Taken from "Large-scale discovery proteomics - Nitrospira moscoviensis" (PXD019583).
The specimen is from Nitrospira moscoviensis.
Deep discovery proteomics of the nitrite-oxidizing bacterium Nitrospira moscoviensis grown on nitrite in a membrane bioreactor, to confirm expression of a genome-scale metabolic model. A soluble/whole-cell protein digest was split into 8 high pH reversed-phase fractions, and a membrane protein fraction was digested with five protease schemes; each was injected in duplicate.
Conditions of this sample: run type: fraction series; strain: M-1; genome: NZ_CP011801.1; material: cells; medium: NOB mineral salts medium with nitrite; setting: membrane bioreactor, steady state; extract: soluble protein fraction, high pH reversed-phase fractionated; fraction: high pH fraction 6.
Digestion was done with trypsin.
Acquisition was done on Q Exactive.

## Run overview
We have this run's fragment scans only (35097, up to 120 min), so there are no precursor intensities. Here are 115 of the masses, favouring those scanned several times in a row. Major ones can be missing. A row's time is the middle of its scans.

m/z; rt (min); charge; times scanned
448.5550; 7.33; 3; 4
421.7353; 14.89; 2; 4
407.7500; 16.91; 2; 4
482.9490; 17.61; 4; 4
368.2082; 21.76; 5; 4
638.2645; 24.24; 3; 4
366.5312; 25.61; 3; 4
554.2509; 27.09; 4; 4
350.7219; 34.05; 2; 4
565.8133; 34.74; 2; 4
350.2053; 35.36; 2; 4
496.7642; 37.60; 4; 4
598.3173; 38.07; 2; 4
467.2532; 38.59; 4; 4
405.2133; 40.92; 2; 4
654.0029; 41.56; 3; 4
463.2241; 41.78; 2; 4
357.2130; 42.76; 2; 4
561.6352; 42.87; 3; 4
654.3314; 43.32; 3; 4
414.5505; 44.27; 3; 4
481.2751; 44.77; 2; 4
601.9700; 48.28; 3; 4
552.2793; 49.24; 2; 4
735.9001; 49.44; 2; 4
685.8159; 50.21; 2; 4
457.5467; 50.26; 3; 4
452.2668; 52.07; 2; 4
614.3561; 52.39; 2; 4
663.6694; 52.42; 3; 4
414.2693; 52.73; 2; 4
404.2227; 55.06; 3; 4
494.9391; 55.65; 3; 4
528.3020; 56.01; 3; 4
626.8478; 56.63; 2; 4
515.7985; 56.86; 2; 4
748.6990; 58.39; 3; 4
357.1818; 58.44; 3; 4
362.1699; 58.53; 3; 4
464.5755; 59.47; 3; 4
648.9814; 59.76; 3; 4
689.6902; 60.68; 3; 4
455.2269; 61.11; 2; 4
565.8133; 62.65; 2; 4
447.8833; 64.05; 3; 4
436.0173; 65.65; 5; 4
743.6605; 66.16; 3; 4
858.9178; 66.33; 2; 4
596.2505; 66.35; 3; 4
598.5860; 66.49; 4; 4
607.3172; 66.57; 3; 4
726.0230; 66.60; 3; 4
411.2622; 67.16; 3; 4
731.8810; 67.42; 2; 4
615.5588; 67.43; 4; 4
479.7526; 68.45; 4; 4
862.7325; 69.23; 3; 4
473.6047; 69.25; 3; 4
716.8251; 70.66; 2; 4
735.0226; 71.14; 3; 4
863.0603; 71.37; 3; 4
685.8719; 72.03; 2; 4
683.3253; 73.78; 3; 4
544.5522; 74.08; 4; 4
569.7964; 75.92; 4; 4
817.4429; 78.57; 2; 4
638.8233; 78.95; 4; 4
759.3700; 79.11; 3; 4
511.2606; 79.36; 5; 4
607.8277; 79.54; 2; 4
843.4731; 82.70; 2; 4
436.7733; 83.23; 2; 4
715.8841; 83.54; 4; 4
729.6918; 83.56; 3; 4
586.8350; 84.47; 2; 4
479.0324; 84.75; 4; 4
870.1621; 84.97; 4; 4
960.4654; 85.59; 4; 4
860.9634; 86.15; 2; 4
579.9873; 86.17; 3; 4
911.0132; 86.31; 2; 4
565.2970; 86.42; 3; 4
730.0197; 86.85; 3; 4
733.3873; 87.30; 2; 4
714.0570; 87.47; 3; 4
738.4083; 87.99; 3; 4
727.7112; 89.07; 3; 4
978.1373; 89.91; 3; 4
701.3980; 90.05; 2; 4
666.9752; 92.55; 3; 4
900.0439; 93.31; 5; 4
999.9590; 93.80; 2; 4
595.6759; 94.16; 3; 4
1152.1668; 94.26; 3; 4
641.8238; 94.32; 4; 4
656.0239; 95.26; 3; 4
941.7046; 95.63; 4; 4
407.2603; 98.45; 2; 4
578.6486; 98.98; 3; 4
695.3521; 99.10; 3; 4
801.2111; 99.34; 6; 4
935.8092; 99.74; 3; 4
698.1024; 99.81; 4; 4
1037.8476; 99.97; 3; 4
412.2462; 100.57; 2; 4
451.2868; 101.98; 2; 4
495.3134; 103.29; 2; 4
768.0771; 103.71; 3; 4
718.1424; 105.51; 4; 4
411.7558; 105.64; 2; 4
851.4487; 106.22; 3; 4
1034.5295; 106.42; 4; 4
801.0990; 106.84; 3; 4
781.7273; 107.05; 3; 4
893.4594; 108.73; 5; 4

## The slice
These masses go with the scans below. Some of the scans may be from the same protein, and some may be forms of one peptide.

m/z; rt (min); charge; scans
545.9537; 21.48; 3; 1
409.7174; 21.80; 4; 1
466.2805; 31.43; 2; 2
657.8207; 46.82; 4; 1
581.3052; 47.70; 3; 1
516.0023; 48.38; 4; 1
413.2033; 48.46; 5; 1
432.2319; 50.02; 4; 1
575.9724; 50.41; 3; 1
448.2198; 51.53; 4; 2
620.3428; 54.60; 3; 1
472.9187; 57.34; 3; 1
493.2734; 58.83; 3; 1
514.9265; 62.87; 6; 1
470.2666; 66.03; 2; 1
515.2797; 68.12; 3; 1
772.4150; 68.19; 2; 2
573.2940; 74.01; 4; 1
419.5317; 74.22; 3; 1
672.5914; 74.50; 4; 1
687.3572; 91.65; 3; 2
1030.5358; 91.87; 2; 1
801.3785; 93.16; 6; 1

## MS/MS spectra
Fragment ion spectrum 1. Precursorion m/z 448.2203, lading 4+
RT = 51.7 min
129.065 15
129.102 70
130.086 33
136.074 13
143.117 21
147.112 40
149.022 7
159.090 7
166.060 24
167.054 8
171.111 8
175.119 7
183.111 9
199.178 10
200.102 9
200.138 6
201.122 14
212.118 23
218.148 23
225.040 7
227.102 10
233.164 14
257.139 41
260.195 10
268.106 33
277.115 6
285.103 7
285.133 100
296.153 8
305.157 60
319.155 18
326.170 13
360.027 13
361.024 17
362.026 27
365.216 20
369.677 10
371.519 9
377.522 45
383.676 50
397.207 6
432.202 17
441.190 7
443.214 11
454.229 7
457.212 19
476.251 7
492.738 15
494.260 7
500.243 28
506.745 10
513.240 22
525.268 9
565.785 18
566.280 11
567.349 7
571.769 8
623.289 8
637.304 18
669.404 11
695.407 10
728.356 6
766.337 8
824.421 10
Likeliest peptide: FHFLDVREDHEFAK 0.99
Protein: Rhodanese-like protein (NITMOv2_1688, A0A0K2GAY3)
Marked peaks: 129.102: y1-H2O, 130.086: y1-NH3, 147.112: y1, 183.111: y3++, 200.138: y2-H2O, 201.122: y2-NH3, 218.148: y2, 257.139: a2, 285.133: b2, 365.216: y3, 377.522: y9+++, 432.202: b3, 476.251: y4-H2O, 494.260: y4, 500.243: int. DVRE, 513.240: int. HFLD, 565.785: y9++, 571.769: b9-NH3++, 623.289: y10++

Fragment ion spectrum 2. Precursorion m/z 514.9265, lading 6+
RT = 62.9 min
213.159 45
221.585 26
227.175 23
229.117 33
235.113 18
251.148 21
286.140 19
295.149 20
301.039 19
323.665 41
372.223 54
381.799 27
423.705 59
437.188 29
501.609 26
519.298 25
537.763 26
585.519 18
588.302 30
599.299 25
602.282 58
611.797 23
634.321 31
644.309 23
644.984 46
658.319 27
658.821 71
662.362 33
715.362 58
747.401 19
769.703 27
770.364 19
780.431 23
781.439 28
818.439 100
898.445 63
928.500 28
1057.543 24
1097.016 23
Likeliest peptide: ILDIGAGHNPYHGATHLLEIDAEEGRER selected as M+1 0.90
Protein: Methyltransferase type 11 domain-containing protein (NITMOv2_3521, A0A0K2GG41)
Marked peaks: 227.175: b2, 286.140: int. DIG, 323.665: y5++, 423.705: y7++, 537.763: y9++, 599.299: y16+++, 602.282: y10++, 644.984: y17+++, 658.821: y11++, 715.362: y12++, 769.703: y20+++, 898.445: y16++

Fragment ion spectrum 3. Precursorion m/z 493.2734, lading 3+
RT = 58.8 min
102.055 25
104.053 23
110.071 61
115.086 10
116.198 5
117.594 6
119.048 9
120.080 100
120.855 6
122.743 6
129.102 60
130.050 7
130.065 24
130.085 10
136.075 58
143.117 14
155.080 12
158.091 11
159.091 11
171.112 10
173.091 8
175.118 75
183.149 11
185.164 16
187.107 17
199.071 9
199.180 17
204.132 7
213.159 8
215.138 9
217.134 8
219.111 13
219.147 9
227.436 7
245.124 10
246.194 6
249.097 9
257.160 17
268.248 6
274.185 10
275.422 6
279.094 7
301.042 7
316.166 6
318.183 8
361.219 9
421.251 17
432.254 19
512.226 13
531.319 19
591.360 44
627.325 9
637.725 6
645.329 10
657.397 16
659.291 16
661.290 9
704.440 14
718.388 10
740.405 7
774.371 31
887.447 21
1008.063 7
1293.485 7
Likeliest peptide: KPFANSELVAFVR 0.99
Protein: Putative Response Regulator (NITMOv2_3668, A0A0K2GGH4)
Marked peaks: 102.055: imm(E), 120.080: imm(F), 158.091: y1-NH3, 175.118: y1, 257.160: y2-NH3, 274.185: y2, 421.251: y3, 591.360: y5, 627.325: b6-H2O, 645.329: b6, 704.440: y6, 774.371: b7, 887.447: b8
Looks chimeric with: HSGVMFVADVAVSR [z=3] - 361.219: y3, 432.254: y4, 512.226: b5, 531.319: y5, 659.291: b6

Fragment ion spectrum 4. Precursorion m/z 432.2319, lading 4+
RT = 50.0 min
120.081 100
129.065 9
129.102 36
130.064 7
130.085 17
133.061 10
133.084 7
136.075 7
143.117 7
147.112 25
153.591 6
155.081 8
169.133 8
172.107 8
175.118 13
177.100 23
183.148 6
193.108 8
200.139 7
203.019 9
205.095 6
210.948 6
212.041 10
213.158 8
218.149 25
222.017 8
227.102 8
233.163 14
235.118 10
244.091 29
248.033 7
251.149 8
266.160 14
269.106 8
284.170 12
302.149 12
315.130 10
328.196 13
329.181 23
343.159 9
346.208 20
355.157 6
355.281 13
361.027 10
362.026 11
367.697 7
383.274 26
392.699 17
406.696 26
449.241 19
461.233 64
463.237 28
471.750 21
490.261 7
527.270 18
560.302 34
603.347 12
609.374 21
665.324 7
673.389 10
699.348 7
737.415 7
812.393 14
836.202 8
Likeliest peptide: MKHNPGFLQLVDQAK 0.99
Protein: Rhodanese-like protein (NITMOv2_1688, A0A0K2GAY3)
Marked peaks: 120.081: imm(F), 129.102: y1-H2O, 130.085: y1-NH3, 147.112: y1, 155.081: int. PG, 177.100: int. GF-CO, 200.139: y2-H2O, 205.095: int. GF, 213.158: int. LV, 218.149: y2, 244.091: int. DQ, 266.160: int. KH, 302.149: int. PGF, 315.130: int. DQA, 328.196: y6-H2O++, 329.181: y3-NH3, 343.159: int. VDQ, 346.208: y3, 406.696: b7++, 461.233: y4, 463.237: b8++, 527.270: b9++, 560.302: y5, 665.324: b6, 673.389: y6, 812.393: b7

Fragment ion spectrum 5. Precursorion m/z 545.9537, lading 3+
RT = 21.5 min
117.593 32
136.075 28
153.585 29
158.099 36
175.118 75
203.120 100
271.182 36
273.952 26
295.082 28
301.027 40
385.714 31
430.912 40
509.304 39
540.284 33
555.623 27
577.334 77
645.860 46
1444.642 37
Likeliest peptide: MVDHHKEFAPLRR 0.90
Protein: Enoyl-[acyl-carrier-protein] reductase [NADH] (fabI, A0A0K2G6S1)
Marked peaks: 175.118: y1, 203.120: a2, 271.182: y4++, 430.912: y10+++, 540.284: prec-NH3+++, 577.334: y9++, 645.860: y10++

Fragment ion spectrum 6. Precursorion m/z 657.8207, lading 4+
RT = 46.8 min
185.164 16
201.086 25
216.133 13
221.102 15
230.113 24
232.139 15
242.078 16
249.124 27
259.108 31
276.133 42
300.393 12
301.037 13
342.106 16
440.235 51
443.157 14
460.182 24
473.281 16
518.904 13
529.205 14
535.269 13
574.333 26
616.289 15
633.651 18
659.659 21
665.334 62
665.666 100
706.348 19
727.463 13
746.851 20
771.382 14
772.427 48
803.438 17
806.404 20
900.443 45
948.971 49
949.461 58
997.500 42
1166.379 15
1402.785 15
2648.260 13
Likeliest peptide: FQSAAEPPSTSLSRPSGIC(+57.02)VDAHGR selected as M+1 0.90
Protein: Teneurin NHL domain-containing protein (NITMOv2_0861, A0A0K2G8J4)
Marked peaks: 230.113: int. SAA, 232.139: y2, 259.108: b2-NH3, 276.133: b2, 440.235: y4, 665.334: y19+++, 665.666: y19+++ isotope, 706.348: y13++, 806.404: y15++, 900.443: y17++, 948.971: y18++, 997.500: y19++

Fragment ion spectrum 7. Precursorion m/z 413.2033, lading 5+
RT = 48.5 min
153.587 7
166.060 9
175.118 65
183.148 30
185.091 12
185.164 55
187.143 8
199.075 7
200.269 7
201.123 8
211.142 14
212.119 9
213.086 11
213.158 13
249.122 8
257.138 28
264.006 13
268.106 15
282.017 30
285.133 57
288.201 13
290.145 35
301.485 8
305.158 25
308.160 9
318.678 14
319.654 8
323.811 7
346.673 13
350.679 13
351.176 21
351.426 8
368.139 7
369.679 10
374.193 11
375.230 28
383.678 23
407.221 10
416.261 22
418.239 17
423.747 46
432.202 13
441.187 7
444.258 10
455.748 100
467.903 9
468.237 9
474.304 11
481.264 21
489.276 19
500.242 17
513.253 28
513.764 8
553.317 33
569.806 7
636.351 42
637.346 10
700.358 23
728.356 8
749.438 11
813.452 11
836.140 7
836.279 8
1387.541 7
Likeliest peptide: FHFLDVREDHEFAKDR selected as M+1 0.99
Protein: Rhodanese-like protein (NITMOv2_1688, A0A0K2GAY3)
Marked peaks: 175.118: y1, 257.138: a2, 285.133: b2, 290.145: y2, 301.485: y7+++, 318.678: y5++, 374.193: y6-H2O++, 418.239: y3, 432.202: b3, 467.903: y11+++, 468.237: y11+++ isotope, 489.276: y4, 500.242: int. DVRE, 513.764: b8-H2O++, 636.351: y5

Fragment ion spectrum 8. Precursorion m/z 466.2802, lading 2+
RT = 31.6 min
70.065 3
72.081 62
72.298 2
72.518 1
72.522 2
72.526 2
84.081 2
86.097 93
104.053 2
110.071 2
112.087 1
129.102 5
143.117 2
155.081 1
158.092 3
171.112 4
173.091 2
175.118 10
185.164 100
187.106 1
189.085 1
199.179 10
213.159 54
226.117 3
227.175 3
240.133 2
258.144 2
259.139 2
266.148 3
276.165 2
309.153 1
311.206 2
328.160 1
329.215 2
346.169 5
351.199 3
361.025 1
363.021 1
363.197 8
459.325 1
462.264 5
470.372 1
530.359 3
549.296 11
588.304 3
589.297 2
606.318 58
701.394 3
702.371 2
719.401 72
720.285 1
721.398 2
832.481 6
Likeliest peptide: VLLGSVSTR 0.99
Protein: Putative Universal stress protein UspA (NITMOv2_3819, A0A0K2GH77)
Marked peaks: 72.081: imm(V), 86.097: imm(L/I), 112.087: imm(R-NH3), 143.117: int. LG-CO, 158.092: y1-NH3, 171.112: int. LG, 175.118: y1, 185.164: a2, 187.106: int. SV, 189.085: int. ST, 199.179: int. LL-CO, 213.159: b2, 227.175: int. LL, 240.133: int. LGS-H2O, 258.144: int. LGS, 259.139: y2-NH3, 266.148: y5-H2O++, 276.165: y2, 346.169: y3-NH3, 351.199: y7-H2O++, 363.197: y3, 462.264: y4, 549.296: y5, 588.304: y6-H2O, 606.318: y6, 701.394: y7-H2O, 702.371: y7-NH3, 719.401: y7, 832.481: y8

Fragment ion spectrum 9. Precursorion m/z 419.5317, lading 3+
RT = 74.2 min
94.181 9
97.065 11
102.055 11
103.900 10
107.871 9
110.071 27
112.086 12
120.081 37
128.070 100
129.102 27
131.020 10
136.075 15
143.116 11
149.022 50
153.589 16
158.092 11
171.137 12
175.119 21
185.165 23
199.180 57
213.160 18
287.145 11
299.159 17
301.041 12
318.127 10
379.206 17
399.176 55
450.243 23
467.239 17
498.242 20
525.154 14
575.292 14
Likeliest peptide: no confident match

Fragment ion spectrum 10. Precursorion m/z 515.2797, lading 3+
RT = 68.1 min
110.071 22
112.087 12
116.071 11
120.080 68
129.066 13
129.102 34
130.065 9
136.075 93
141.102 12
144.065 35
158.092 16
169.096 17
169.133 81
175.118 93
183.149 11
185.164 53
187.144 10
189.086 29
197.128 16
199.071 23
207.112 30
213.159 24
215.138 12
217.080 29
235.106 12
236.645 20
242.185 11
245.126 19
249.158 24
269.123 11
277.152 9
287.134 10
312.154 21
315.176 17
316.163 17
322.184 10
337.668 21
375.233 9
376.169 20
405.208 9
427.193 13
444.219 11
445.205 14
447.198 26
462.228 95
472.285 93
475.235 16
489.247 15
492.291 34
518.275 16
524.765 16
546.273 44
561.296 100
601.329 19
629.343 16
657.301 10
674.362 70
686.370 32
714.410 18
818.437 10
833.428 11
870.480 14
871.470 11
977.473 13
Likeliest peptide: APFMVQPVIVGTER 0.99
Protein: Putative Universal stress protein UspA (NITMOv2_3819, A0A0K2GH77)
Marked peaks: 112.087: imm(R-NH3), 120.080: imm(F), 141.102: a2, 158.092: y1-NH3, 169.096: b2, 175.118: y1, 287.134: y2-NH3, 316.163: b3, 376.169: int. PFM, 405.208: y3, 444.219: y4-H2O, 445.205: y4-NH3, 462.228: y4, 475.235: int. PFMV, 518.275: a5, 546.273: b5, 561.296: y5, 657.301: b6-NH3

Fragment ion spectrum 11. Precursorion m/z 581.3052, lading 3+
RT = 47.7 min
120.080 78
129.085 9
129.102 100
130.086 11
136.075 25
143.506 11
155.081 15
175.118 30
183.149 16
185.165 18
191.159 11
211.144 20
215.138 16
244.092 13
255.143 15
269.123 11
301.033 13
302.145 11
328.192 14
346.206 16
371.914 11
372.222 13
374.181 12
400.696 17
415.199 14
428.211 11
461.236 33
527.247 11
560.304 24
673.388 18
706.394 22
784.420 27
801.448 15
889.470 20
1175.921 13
Against scan 4, this peptide measures about 16.00 Da heavier. The peaks in common include that scan's y3, y4, y5 and y6.
Likeliest peptide: M(+15.99)KHNPGFLQLVDQAK 0.90
Protein: Rhodanese-like protein (NITMOv2_1688, A0A0K2GAY3)
Marked peaks: 120.080: imm(F), 129.102: y1-H2O, 130.086: y1-NH3, 269.123: int. NPG, 328.192: y6-H2O++, 346.206: y3, 461.236: y4, 560.304: y5, 673.388: y6, 784.420: y7-NH3, 801.448: y7

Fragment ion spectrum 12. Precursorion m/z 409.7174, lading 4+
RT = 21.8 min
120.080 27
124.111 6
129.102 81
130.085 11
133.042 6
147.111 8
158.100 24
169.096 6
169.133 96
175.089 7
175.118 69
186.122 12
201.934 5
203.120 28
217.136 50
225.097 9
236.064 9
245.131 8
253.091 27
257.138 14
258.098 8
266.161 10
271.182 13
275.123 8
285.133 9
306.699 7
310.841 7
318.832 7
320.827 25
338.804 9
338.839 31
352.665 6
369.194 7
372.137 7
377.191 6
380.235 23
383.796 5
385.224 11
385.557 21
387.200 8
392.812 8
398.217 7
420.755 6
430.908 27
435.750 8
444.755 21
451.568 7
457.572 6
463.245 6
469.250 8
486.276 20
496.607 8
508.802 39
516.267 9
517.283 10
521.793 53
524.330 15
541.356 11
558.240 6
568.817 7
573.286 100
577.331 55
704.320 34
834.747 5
Same neutral mass as scan 5, at another charge and at about the same time. Recurring here: that scan's y1, y4++, y9++ and y10+++.
Likeliest peptide: MVDHHKEFAPLRR 0.99
Protein: Enoyl-[acyl-carrier-protein] reductase [NADH] (fabI, A0A0K2G6S1)
Marked peaks: 120.080: imm(F), 175.118: y1, 203.120: a2, 271.182: y4++, 306.699: y5++, 380.235: y6++, 385.224: y9+++, 430.908: y10+++, 435.750: y7-H2O++, 444.755: y7++, 469.250: y11+++, 508.802: y8++, 524.330: y4-NH3, 541.356: y4, 568.817: y9-NH3++, 577.331: y9++

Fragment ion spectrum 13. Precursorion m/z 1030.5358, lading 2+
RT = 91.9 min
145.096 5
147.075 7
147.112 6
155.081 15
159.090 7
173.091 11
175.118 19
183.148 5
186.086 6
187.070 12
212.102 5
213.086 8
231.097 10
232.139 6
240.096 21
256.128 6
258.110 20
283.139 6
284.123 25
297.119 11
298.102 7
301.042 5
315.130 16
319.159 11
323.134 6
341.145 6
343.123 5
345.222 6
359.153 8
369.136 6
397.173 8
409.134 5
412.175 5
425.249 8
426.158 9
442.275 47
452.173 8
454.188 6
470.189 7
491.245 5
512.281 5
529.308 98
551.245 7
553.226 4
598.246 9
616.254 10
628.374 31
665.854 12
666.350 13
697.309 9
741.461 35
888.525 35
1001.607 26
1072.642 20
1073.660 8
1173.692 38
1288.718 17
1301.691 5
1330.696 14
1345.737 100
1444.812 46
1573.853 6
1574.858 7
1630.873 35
Likeliest peptide: ATEQGEVGDTALFLVSPLGR 0.99
Protein: Enoyl-[acyl-carrier-protein] reductase [NADH] (fabI, A0A0K2G6S1)
Marked peaks: 145.096: a2, 155.081: b2-H2O, 173.091: b2, 175.118: y1, 186.086: int. QG, 187.070: int. GE, 213.086: int. TE-H2O, 231.097: int. TE, 232.139: y2, 284.123: b3-H2O, 297.119: int. EQG-H2O, 315.130: int. EQG, 341.145: int. TEQ-H2O, 345.222: y3, 359.153: int. TEQ, 412.175: b4-H2O, 425.249: y4-NH3, 442.275: y4, 470.189: b5-NH3, 512.281: y5-NH3, 529.308: y5, 598.246: b6-H2O, 616.254: b6, 628.374: y6, 697.309: b7-H2O, 741.461: y7, 888.525: y8, 1001.607: y9, 1072.642: y10, 1173.692: y11, 1288.718: y12, 1345.737: y13, 1444.812: y14, 1573.853: y15, 1574.858: y15 isotope, 1630.873: y16

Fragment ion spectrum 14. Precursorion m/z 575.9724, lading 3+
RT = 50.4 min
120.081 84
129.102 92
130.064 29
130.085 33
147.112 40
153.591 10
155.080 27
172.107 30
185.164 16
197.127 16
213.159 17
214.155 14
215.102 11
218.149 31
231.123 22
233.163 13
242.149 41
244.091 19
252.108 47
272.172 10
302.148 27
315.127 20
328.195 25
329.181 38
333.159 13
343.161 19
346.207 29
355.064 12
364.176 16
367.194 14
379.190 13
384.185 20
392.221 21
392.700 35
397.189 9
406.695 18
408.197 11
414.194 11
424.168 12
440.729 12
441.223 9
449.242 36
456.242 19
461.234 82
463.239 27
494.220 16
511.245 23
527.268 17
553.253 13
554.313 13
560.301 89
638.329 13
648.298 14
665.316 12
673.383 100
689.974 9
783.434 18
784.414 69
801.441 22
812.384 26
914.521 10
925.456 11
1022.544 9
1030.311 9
The same neutral mass as scan 4, in a different charge state and at about the same time. Shared peaks include scan 4's b8++, b9++, y1, y2, y3, y4, y5 and y6.
Likeliest peptide: MKHNPGFLQLVDQAK 0.99
Protein: Rhodanese-like protein (NITMOv2_1688, A0A0K2GAY3)
Marked peaks: 120.081: imm(F), 129.102: y1-H2O, 130.085: y1-NH3, 147.112: y1, 155.080: int. PG, 185.164: int. LV-CO, 213.159: int. LV, 214.155: int. LQ-CO, 215.102: int. VD, 218.149: y2, 231.123: y4++, 242.149: int. LQ, 244.091: int. DQ, 252.108: int. HN, 302.148: int. PGF, 315.127: int. DQA, 328.195: y6-H2O++, 329.181: y3-NH3, 333.159: b6++, 343.161: int. VDQ, 346.207: y3, 379.190: b3-H2O, 392.221: y7-H2O++, 406.695: b7++, 414.194: int. VDQA, 456.242: int. QLVD, 461.234: y4, 463.239: b8++, 494.220: b4-NH3, 511.245: b4, 527.268: b9++, 560.301: y5, 665.316: b6, 673.383: y6, 783.434: y7-H2O, 784.414: y7-NH3, 801.441: y7, 812.384: b7, 914.521: y8, 925.456: b8

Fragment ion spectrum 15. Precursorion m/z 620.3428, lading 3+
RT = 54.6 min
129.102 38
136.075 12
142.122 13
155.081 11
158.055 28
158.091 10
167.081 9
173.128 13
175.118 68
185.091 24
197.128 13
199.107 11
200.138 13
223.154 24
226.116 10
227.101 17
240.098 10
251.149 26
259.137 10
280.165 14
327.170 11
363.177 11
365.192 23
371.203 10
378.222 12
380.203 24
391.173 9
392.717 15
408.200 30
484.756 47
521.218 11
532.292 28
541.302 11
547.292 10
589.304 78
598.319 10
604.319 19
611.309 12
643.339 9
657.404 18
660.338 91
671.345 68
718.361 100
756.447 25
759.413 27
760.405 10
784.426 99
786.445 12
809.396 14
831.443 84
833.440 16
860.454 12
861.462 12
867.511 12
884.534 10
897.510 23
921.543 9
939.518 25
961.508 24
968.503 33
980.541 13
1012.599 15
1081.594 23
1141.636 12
Likeliest peptide: RVDAATGIITTVAGTGQAR selected as M+1 0.99
Protein: Teneurin NHL domain-containing protein (NITMOv2_0861, A0A0K2G8J4)
Marked peaks: 158.091: y1-NH3, 175.118: y1, 327.170: b7-H2O++, 371.203: b3, 380.203: y8++, 392.717: b8++, 541.302: b11-H2O++, 589.304: y6, 660.338: y7, 671.345: b7, 759.413: y8, 784.426: b8, 833.440: b18-H2O++, 860.454: y9, 861.462: y9 isotope, 897.510: b9, 961.508: y10, 980.541: b10-H2O, 1081.594: b11-H2O

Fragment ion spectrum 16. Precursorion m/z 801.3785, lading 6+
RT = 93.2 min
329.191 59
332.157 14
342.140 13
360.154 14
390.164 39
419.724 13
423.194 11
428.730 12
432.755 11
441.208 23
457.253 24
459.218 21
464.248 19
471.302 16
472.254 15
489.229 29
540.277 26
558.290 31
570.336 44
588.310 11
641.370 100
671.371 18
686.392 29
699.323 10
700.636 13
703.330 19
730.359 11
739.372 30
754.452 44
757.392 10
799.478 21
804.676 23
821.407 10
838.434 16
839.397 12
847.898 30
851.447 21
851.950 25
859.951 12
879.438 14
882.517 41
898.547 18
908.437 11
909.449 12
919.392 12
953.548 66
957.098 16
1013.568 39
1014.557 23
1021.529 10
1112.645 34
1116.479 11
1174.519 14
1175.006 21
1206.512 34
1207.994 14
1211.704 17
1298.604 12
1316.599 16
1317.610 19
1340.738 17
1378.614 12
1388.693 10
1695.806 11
Likeliest peptide: not identified

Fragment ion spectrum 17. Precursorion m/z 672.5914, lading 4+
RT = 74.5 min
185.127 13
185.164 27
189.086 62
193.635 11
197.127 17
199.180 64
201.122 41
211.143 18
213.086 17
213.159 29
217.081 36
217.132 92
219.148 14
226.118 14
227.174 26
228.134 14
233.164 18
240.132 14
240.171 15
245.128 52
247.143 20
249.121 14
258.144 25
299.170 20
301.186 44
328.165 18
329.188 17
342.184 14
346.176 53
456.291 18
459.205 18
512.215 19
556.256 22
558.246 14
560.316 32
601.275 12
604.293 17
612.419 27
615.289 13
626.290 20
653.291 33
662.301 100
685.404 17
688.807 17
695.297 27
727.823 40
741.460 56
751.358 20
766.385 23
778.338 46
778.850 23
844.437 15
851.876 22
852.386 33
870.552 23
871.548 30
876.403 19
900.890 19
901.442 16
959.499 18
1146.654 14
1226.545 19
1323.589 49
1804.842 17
Likeliest peptide: no reliable match

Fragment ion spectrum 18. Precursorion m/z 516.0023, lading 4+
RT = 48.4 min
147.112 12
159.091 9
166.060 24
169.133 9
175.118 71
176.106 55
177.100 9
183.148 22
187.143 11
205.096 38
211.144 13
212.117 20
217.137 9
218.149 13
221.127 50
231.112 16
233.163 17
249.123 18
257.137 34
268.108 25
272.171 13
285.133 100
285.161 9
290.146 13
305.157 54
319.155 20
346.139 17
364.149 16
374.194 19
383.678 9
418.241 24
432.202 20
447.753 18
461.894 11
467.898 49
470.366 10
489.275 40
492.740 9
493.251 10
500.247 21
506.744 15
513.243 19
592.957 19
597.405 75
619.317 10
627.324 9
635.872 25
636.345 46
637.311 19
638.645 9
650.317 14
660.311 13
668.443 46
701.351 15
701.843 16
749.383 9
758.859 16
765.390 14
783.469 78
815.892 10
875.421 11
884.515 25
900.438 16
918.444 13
Relative to scan 1, the neutral mass is about 271.13 Da heavier. Shared peaks include that scan's b2 and b3. Moved by the same mass, divided by the ion's charge: that scan's y1 to 418.241 (y3 here), y2 to 489.275 (y4 here), y3 to 636.345 (y5 here), y4 to 765.390 (y6 here), y9++ to 701.351 (y11++ here).
Likeliest peptide: FHFLDVREDHEFAKDR 0.99
Protein: Rhodanese-like protein (NITMOv2_1688, A0A0K2GAY3)
Marked peaks: 175.118: y1, 257.137: a2, 285.133: b2, 290.146: y2, 374.194: y6-H2O++, 418.241: y3, 432.202: b3, 467.898: y11+++, 489.275: y4, 500.247: int. DVRE, 513.243: int. HFLD, 592.957: y14+++, 619.317: y5-NH3, 636.345: y5, 638.645: y15+++, 660.311: b5, 701.351: y11++, 758.859: y12++, 765.390: y6

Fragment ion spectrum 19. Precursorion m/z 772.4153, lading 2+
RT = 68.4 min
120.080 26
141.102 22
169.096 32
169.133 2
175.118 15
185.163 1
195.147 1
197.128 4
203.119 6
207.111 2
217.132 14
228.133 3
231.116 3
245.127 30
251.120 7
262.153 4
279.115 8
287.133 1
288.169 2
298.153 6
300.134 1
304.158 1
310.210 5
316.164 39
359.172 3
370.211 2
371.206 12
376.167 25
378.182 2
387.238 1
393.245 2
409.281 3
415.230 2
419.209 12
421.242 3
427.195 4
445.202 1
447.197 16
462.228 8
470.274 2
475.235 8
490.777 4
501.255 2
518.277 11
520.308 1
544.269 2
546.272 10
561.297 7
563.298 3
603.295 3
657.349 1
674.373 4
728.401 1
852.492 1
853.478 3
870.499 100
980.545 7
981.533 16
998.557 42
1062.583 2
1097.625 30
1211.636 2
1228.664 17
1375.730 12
Same neutral mass as scan 10, in a different charge state and at about the same time. The peaks in common include scan 10's b2, b3, b5, y1, y4 and y5.
Likeliest peptide: APFMVQPVIVGTER 0.99
Protein: Putative Universal stress protein UspA (NITMOv2_3819, A0A0K2GH77)
Marked peaks: 120.080: imm(F), 141.102: a2, 169.096: b2, 169.133: int. PV-CO, 175.118: y1, 197.128: int. PV, 203.119: int. MV-CO, 217.132: int. PF-CO, 228.133: int. VQ, 231.116: int. MV, 245.127: int. PF, 251.120: int. FM-CO, 279.115: int. FM, 287.133: y2-NH3, 288.169: a3, 298.153: b3-H2O, 304.158: y2, 310.210: int. PVI, 316.164: b3, 359.172: int. MVQ, 376.167: int. PFM, 378.182: int. FMV, 409.281: int. PVIV, 445.202: y4-NH3, 462.228: y4, 475.235: int. PFMV, 490.777: y9-H2O++, 518.277: a5, 544.269: y5-NH3, 546.272: b5, 561.297: y5, 603.295: int. PFMVQ, 657.349: y6-NH3, 674.373: y6, 852.492: y8-H2O, 853.478: y8-NH3, 870.499: y8, 980.545: y9-H2O, 981.533: y9-NH3, 998.557: y9, 1097.625: y10, 1211.636: y11-NH3, 1228.664: y11, 1375.730: y12

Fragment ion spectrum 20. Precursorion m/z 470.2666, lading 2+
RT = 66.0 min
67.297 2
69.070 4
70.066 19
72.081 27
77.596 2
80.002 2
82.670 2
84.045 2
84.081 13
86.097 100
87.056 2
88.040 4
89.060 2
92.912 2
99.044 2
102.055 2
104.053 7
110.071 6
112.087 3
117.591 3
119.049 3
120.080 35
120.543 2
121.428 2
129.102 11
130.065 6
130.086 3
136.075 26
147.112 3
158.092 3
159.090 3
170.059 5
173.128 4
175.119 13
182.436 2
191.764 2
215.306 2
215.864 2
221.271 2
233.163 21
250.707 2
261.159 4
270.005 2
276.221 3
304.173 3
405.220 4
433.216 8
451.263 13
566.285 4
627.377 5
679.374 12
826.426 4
Likeliest peptide: IFIDYLR 0.98
Protein: DNA ligase (ATP) (ykoU, A0A0K2GDN5)
Marked peaks: 86.097: imm(L/I), 88.040: imm(D), 112.087: imm(R-NH3), 120.080: imm(F), 136.075: imm(Y), 158.092: y1-NH3, 175.119: y1, 233.163: a2, 261.159: b2, 451.263: y3, 566.285: y4, 679.374: y5

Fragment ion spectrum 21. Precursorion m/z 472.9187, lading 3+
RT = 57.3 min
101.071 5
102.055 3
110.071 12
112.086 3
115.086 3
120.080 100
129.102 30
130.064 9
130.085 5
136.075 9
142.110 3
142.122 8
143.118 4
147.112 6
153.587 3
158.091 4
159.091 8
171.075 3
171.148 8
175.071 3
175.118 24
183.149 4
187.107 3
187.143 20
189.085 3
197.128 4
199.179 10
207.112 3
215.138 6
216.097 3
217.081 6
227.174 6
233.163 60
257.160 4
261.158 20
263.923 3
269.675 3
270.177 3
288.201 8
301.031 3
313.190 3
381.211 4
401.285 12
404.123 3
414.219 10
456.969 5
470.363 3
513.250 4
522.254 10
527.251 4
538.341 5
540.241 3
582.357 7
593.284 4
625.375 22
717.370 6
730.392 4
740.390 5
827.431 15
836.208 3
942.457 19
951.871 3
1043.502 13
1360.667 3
Likeliest peptide: LFLTDSDSHLIR 0.99
Protein: Teneurin NHL domain-containing protein (NITMOv2_0861, A0A0K2G8J4)
Marked peaks: 110.071: imm(H), 112.086: imm(R-NH3), 120.080: imm(F), 158.091: y1-NH3, 175.118: y1, 187.143: int. LT-CO, 189.085: int. TD-CO, 197.128: int. LT-H2O, 199.179: int. LI-CO, 215.138: int. LT, 217.081: int. TD, 227.174: int. LI, 233.163: a2, 261.158: b2, 269.675: y4++, 288.201: y2, 313.190: y5++, 401.285: y3, 414.219: y7++, 513.250: y9-H2O++, 522.254: y9++, 538.341: y4, 625.375: y5, 740.390: y6, 827.431: y7, 942.457: y8, 1043.502: y9

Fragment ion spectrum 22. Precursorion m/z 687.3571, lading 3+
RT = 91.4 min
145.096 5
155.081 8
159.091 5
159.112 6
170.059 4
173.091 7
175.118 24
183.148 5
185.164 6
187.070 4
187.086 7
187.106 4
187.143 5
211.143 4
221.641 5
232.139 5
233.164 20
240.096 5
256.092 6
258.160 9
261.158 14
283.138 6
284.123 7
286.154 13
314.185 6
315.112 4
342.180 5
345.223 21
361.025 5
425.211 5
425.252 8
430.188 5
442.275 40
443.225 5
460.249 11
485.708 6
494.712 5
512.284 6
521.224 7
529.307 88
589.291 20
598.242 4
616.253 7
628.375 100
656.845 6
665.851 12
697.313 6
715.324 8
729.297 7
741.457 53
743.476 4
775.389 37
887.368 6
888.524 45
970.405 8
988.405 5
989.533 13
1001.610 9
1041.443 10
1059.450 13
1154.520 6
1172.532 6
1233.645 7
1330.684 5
The same neutral mass as scan 13, at another charge and at about the same time. The peaks in common include scan 13's y2, y3, y4, y5, y6, y7, y8 and y9.
Likeliest peptide: ATEQGEVGDTALFLVSPLGR 0.99
Protein: Enoyl-[acyl-carrier-protein] reductase [NADH] (fabI, A0A0K2G6S1)
Marked peaks: 145.096: a2, 155.081: b2-H2O, 159.112: int. VS-CO, 173.091: b2, 175.118: y1, 183.148: int. PL-CO, 187.070: int. GE, 187.106: int. VS, 211.143: int. PL, 221.641: y4++, 232.139: y2, 233.164: int. LF-CO, 261.158: int. LF, 284.123: b3-H2O, 345.223: y3, 425.252: y4-NH3, 430.188: b4, 442.275: y4, 512.284: y5-NH3, 529.307: y5, 598.242: b6-H2O, 616.253: b6, 628.375: y6, 697.313: b7-H2O, 715.324: b7, 741.457: y7, 887.368: b9, 888.524: y8, 970.405: b10-H2O, 1001.610: y9, 1041.443: b11-H2O, 1059.450: b11, 1154.520: b12-H2O, 1172.532: b12
Looks chimeric with: VWEGPC(+57.02)PPFTLSVEDAVR [z=3] - 286.154: b2, 460.249: y4, 589.291: y5, 729.297: b6, 775.389: y7, 1233.645: y11, 1330.684: y12

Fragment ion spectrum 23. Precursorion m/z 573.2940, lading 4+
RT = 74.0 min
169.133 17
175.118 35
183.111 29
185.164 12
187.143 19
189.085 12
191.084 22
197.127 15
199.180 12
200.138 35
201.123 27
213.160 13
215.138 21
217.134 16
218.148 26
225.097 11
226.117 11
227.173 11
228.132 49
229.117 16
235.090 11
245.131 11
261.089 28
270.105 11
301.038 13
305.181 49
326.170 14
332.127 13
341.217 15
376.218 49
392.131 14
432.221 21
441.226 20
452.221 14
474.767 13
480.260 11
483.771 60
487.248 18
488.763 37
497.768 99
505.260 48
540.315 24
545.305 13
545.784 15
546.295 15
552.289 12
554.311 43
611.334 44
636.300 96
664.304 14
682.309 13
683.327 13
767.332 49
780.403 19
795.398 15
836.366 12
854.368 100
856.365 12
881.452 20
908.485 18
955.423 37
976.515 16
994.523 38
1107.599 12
Likeliest peptide: unknown

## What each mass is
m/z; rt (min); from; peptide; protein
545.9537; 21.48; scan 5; MVDHHKEFAPLRR; fabI
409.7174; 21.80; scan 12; MVDHHKEFAPLRR; fabI
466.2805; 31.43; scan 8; VLLGSVSTR; Putative Universal stress protein UspA (A0A0K2GH77)
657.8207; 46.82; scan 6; FQSAAEPPSTSLSRPSGIC(+57.02)VDAHGR selected as M+1; Teneurin NHL domain-containing protein (A0A0K2G8J4)
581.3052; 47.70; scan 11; M(+15.99)KHNPGFLQLVDQAK; Rhodanese-like protein (A0A0K2GAY3)
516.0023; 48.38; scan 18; FHFLDVREDHEFAKDR; Rhodanese-like protein (A0A0K2GAY3)
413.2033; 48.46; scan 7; FHFLDVREDHEFAKDR selected as M+1; Rhodanese-like protein (A0A0K2GAY3)
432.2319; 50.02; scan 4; MKHNPGFLQLVDQAK; Rhodanese-like protein (A0A0K2GAY3)
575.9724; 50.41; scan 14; MKHNPGFLQLVDQAK; Rhodanese-like protein (A0A0K2GAY3)
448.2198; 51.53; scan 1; FHFLDVREDHEFAK; Rhodanese-like protein (A0A0K2GAY3)
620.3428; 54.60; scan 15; RVDAATGIITTVAGTGQAR selected as M+1; Teneurin NHL domain-containing protein (A0A0K2G8J4)
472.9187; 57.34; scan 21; LFLTDSDSHLIR; Teneurin NHL domain-containing protein (A0A0K2G8J4)
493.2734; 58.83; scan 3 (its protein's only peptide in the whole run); KPFANSELVAFVR; Putative Response Regulator (A0A0K2GGH4) (rests on one peptide)
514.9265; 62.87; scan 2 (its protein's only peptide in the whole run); ILDIGAGHNPYHGATHLLEIDAEEGRER selected as M+1; Methyltransferase type 11 domain-containing protein (A0A0K2GG41) (rests on one peptide)
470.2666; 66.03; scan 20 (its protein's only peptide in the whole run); IFIDYLR; ykoU (rests on one peptide)
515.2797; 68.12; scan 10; APFMVQPVIVGTER; Putative Universal stress protein UspA (A0A0K2GH77)
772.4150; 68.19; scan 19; APFMVQPVIVGTER; Putative Universal stress protein UspA (A0A0K2GH77)
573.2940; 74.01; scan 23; unknown; -
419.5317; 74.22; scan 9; unknown; -
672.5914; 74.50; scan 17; unknown; -
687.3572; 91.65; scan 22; ATEQGEVGDTALFLVSPLGR; fabI
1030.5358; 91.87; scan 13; ATEQGEVGDTALFLVSPLGR; fabI
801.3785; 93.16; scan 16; unknown; -

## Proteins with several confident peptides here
- Scans 1, 4, 7, 11, 14 and 18: 3 peptides of Rhodanese-like protein (NITMOv2_1688, A0A0K2GAY3). These scans cover residues 1-15 and 36-51 of its 121 residues.
- Scans 5, 12, 13 and 22: 2 peptides of Enoyl-[acyl-carrier-protein] reductase [NADH] (fabI, A0A0K2G6S1). These scans cover residues 204-236 of its 259 residues.
- Scans 6, 15 and 21: 3 peptides of Teneurin NHL domain-containing protein (NITMOv2_0861, A0A0K2G8J4). These scans cover residues 176-194 and 309-345 of its 407 residues.
- Scans 8, 10 and 19: 2 peptides of Putative Universal stress protein UspA (NITMOv2_3819, A0A0K2GH77). These scans cover residues 44-57 and 264-272 of its 285 residues.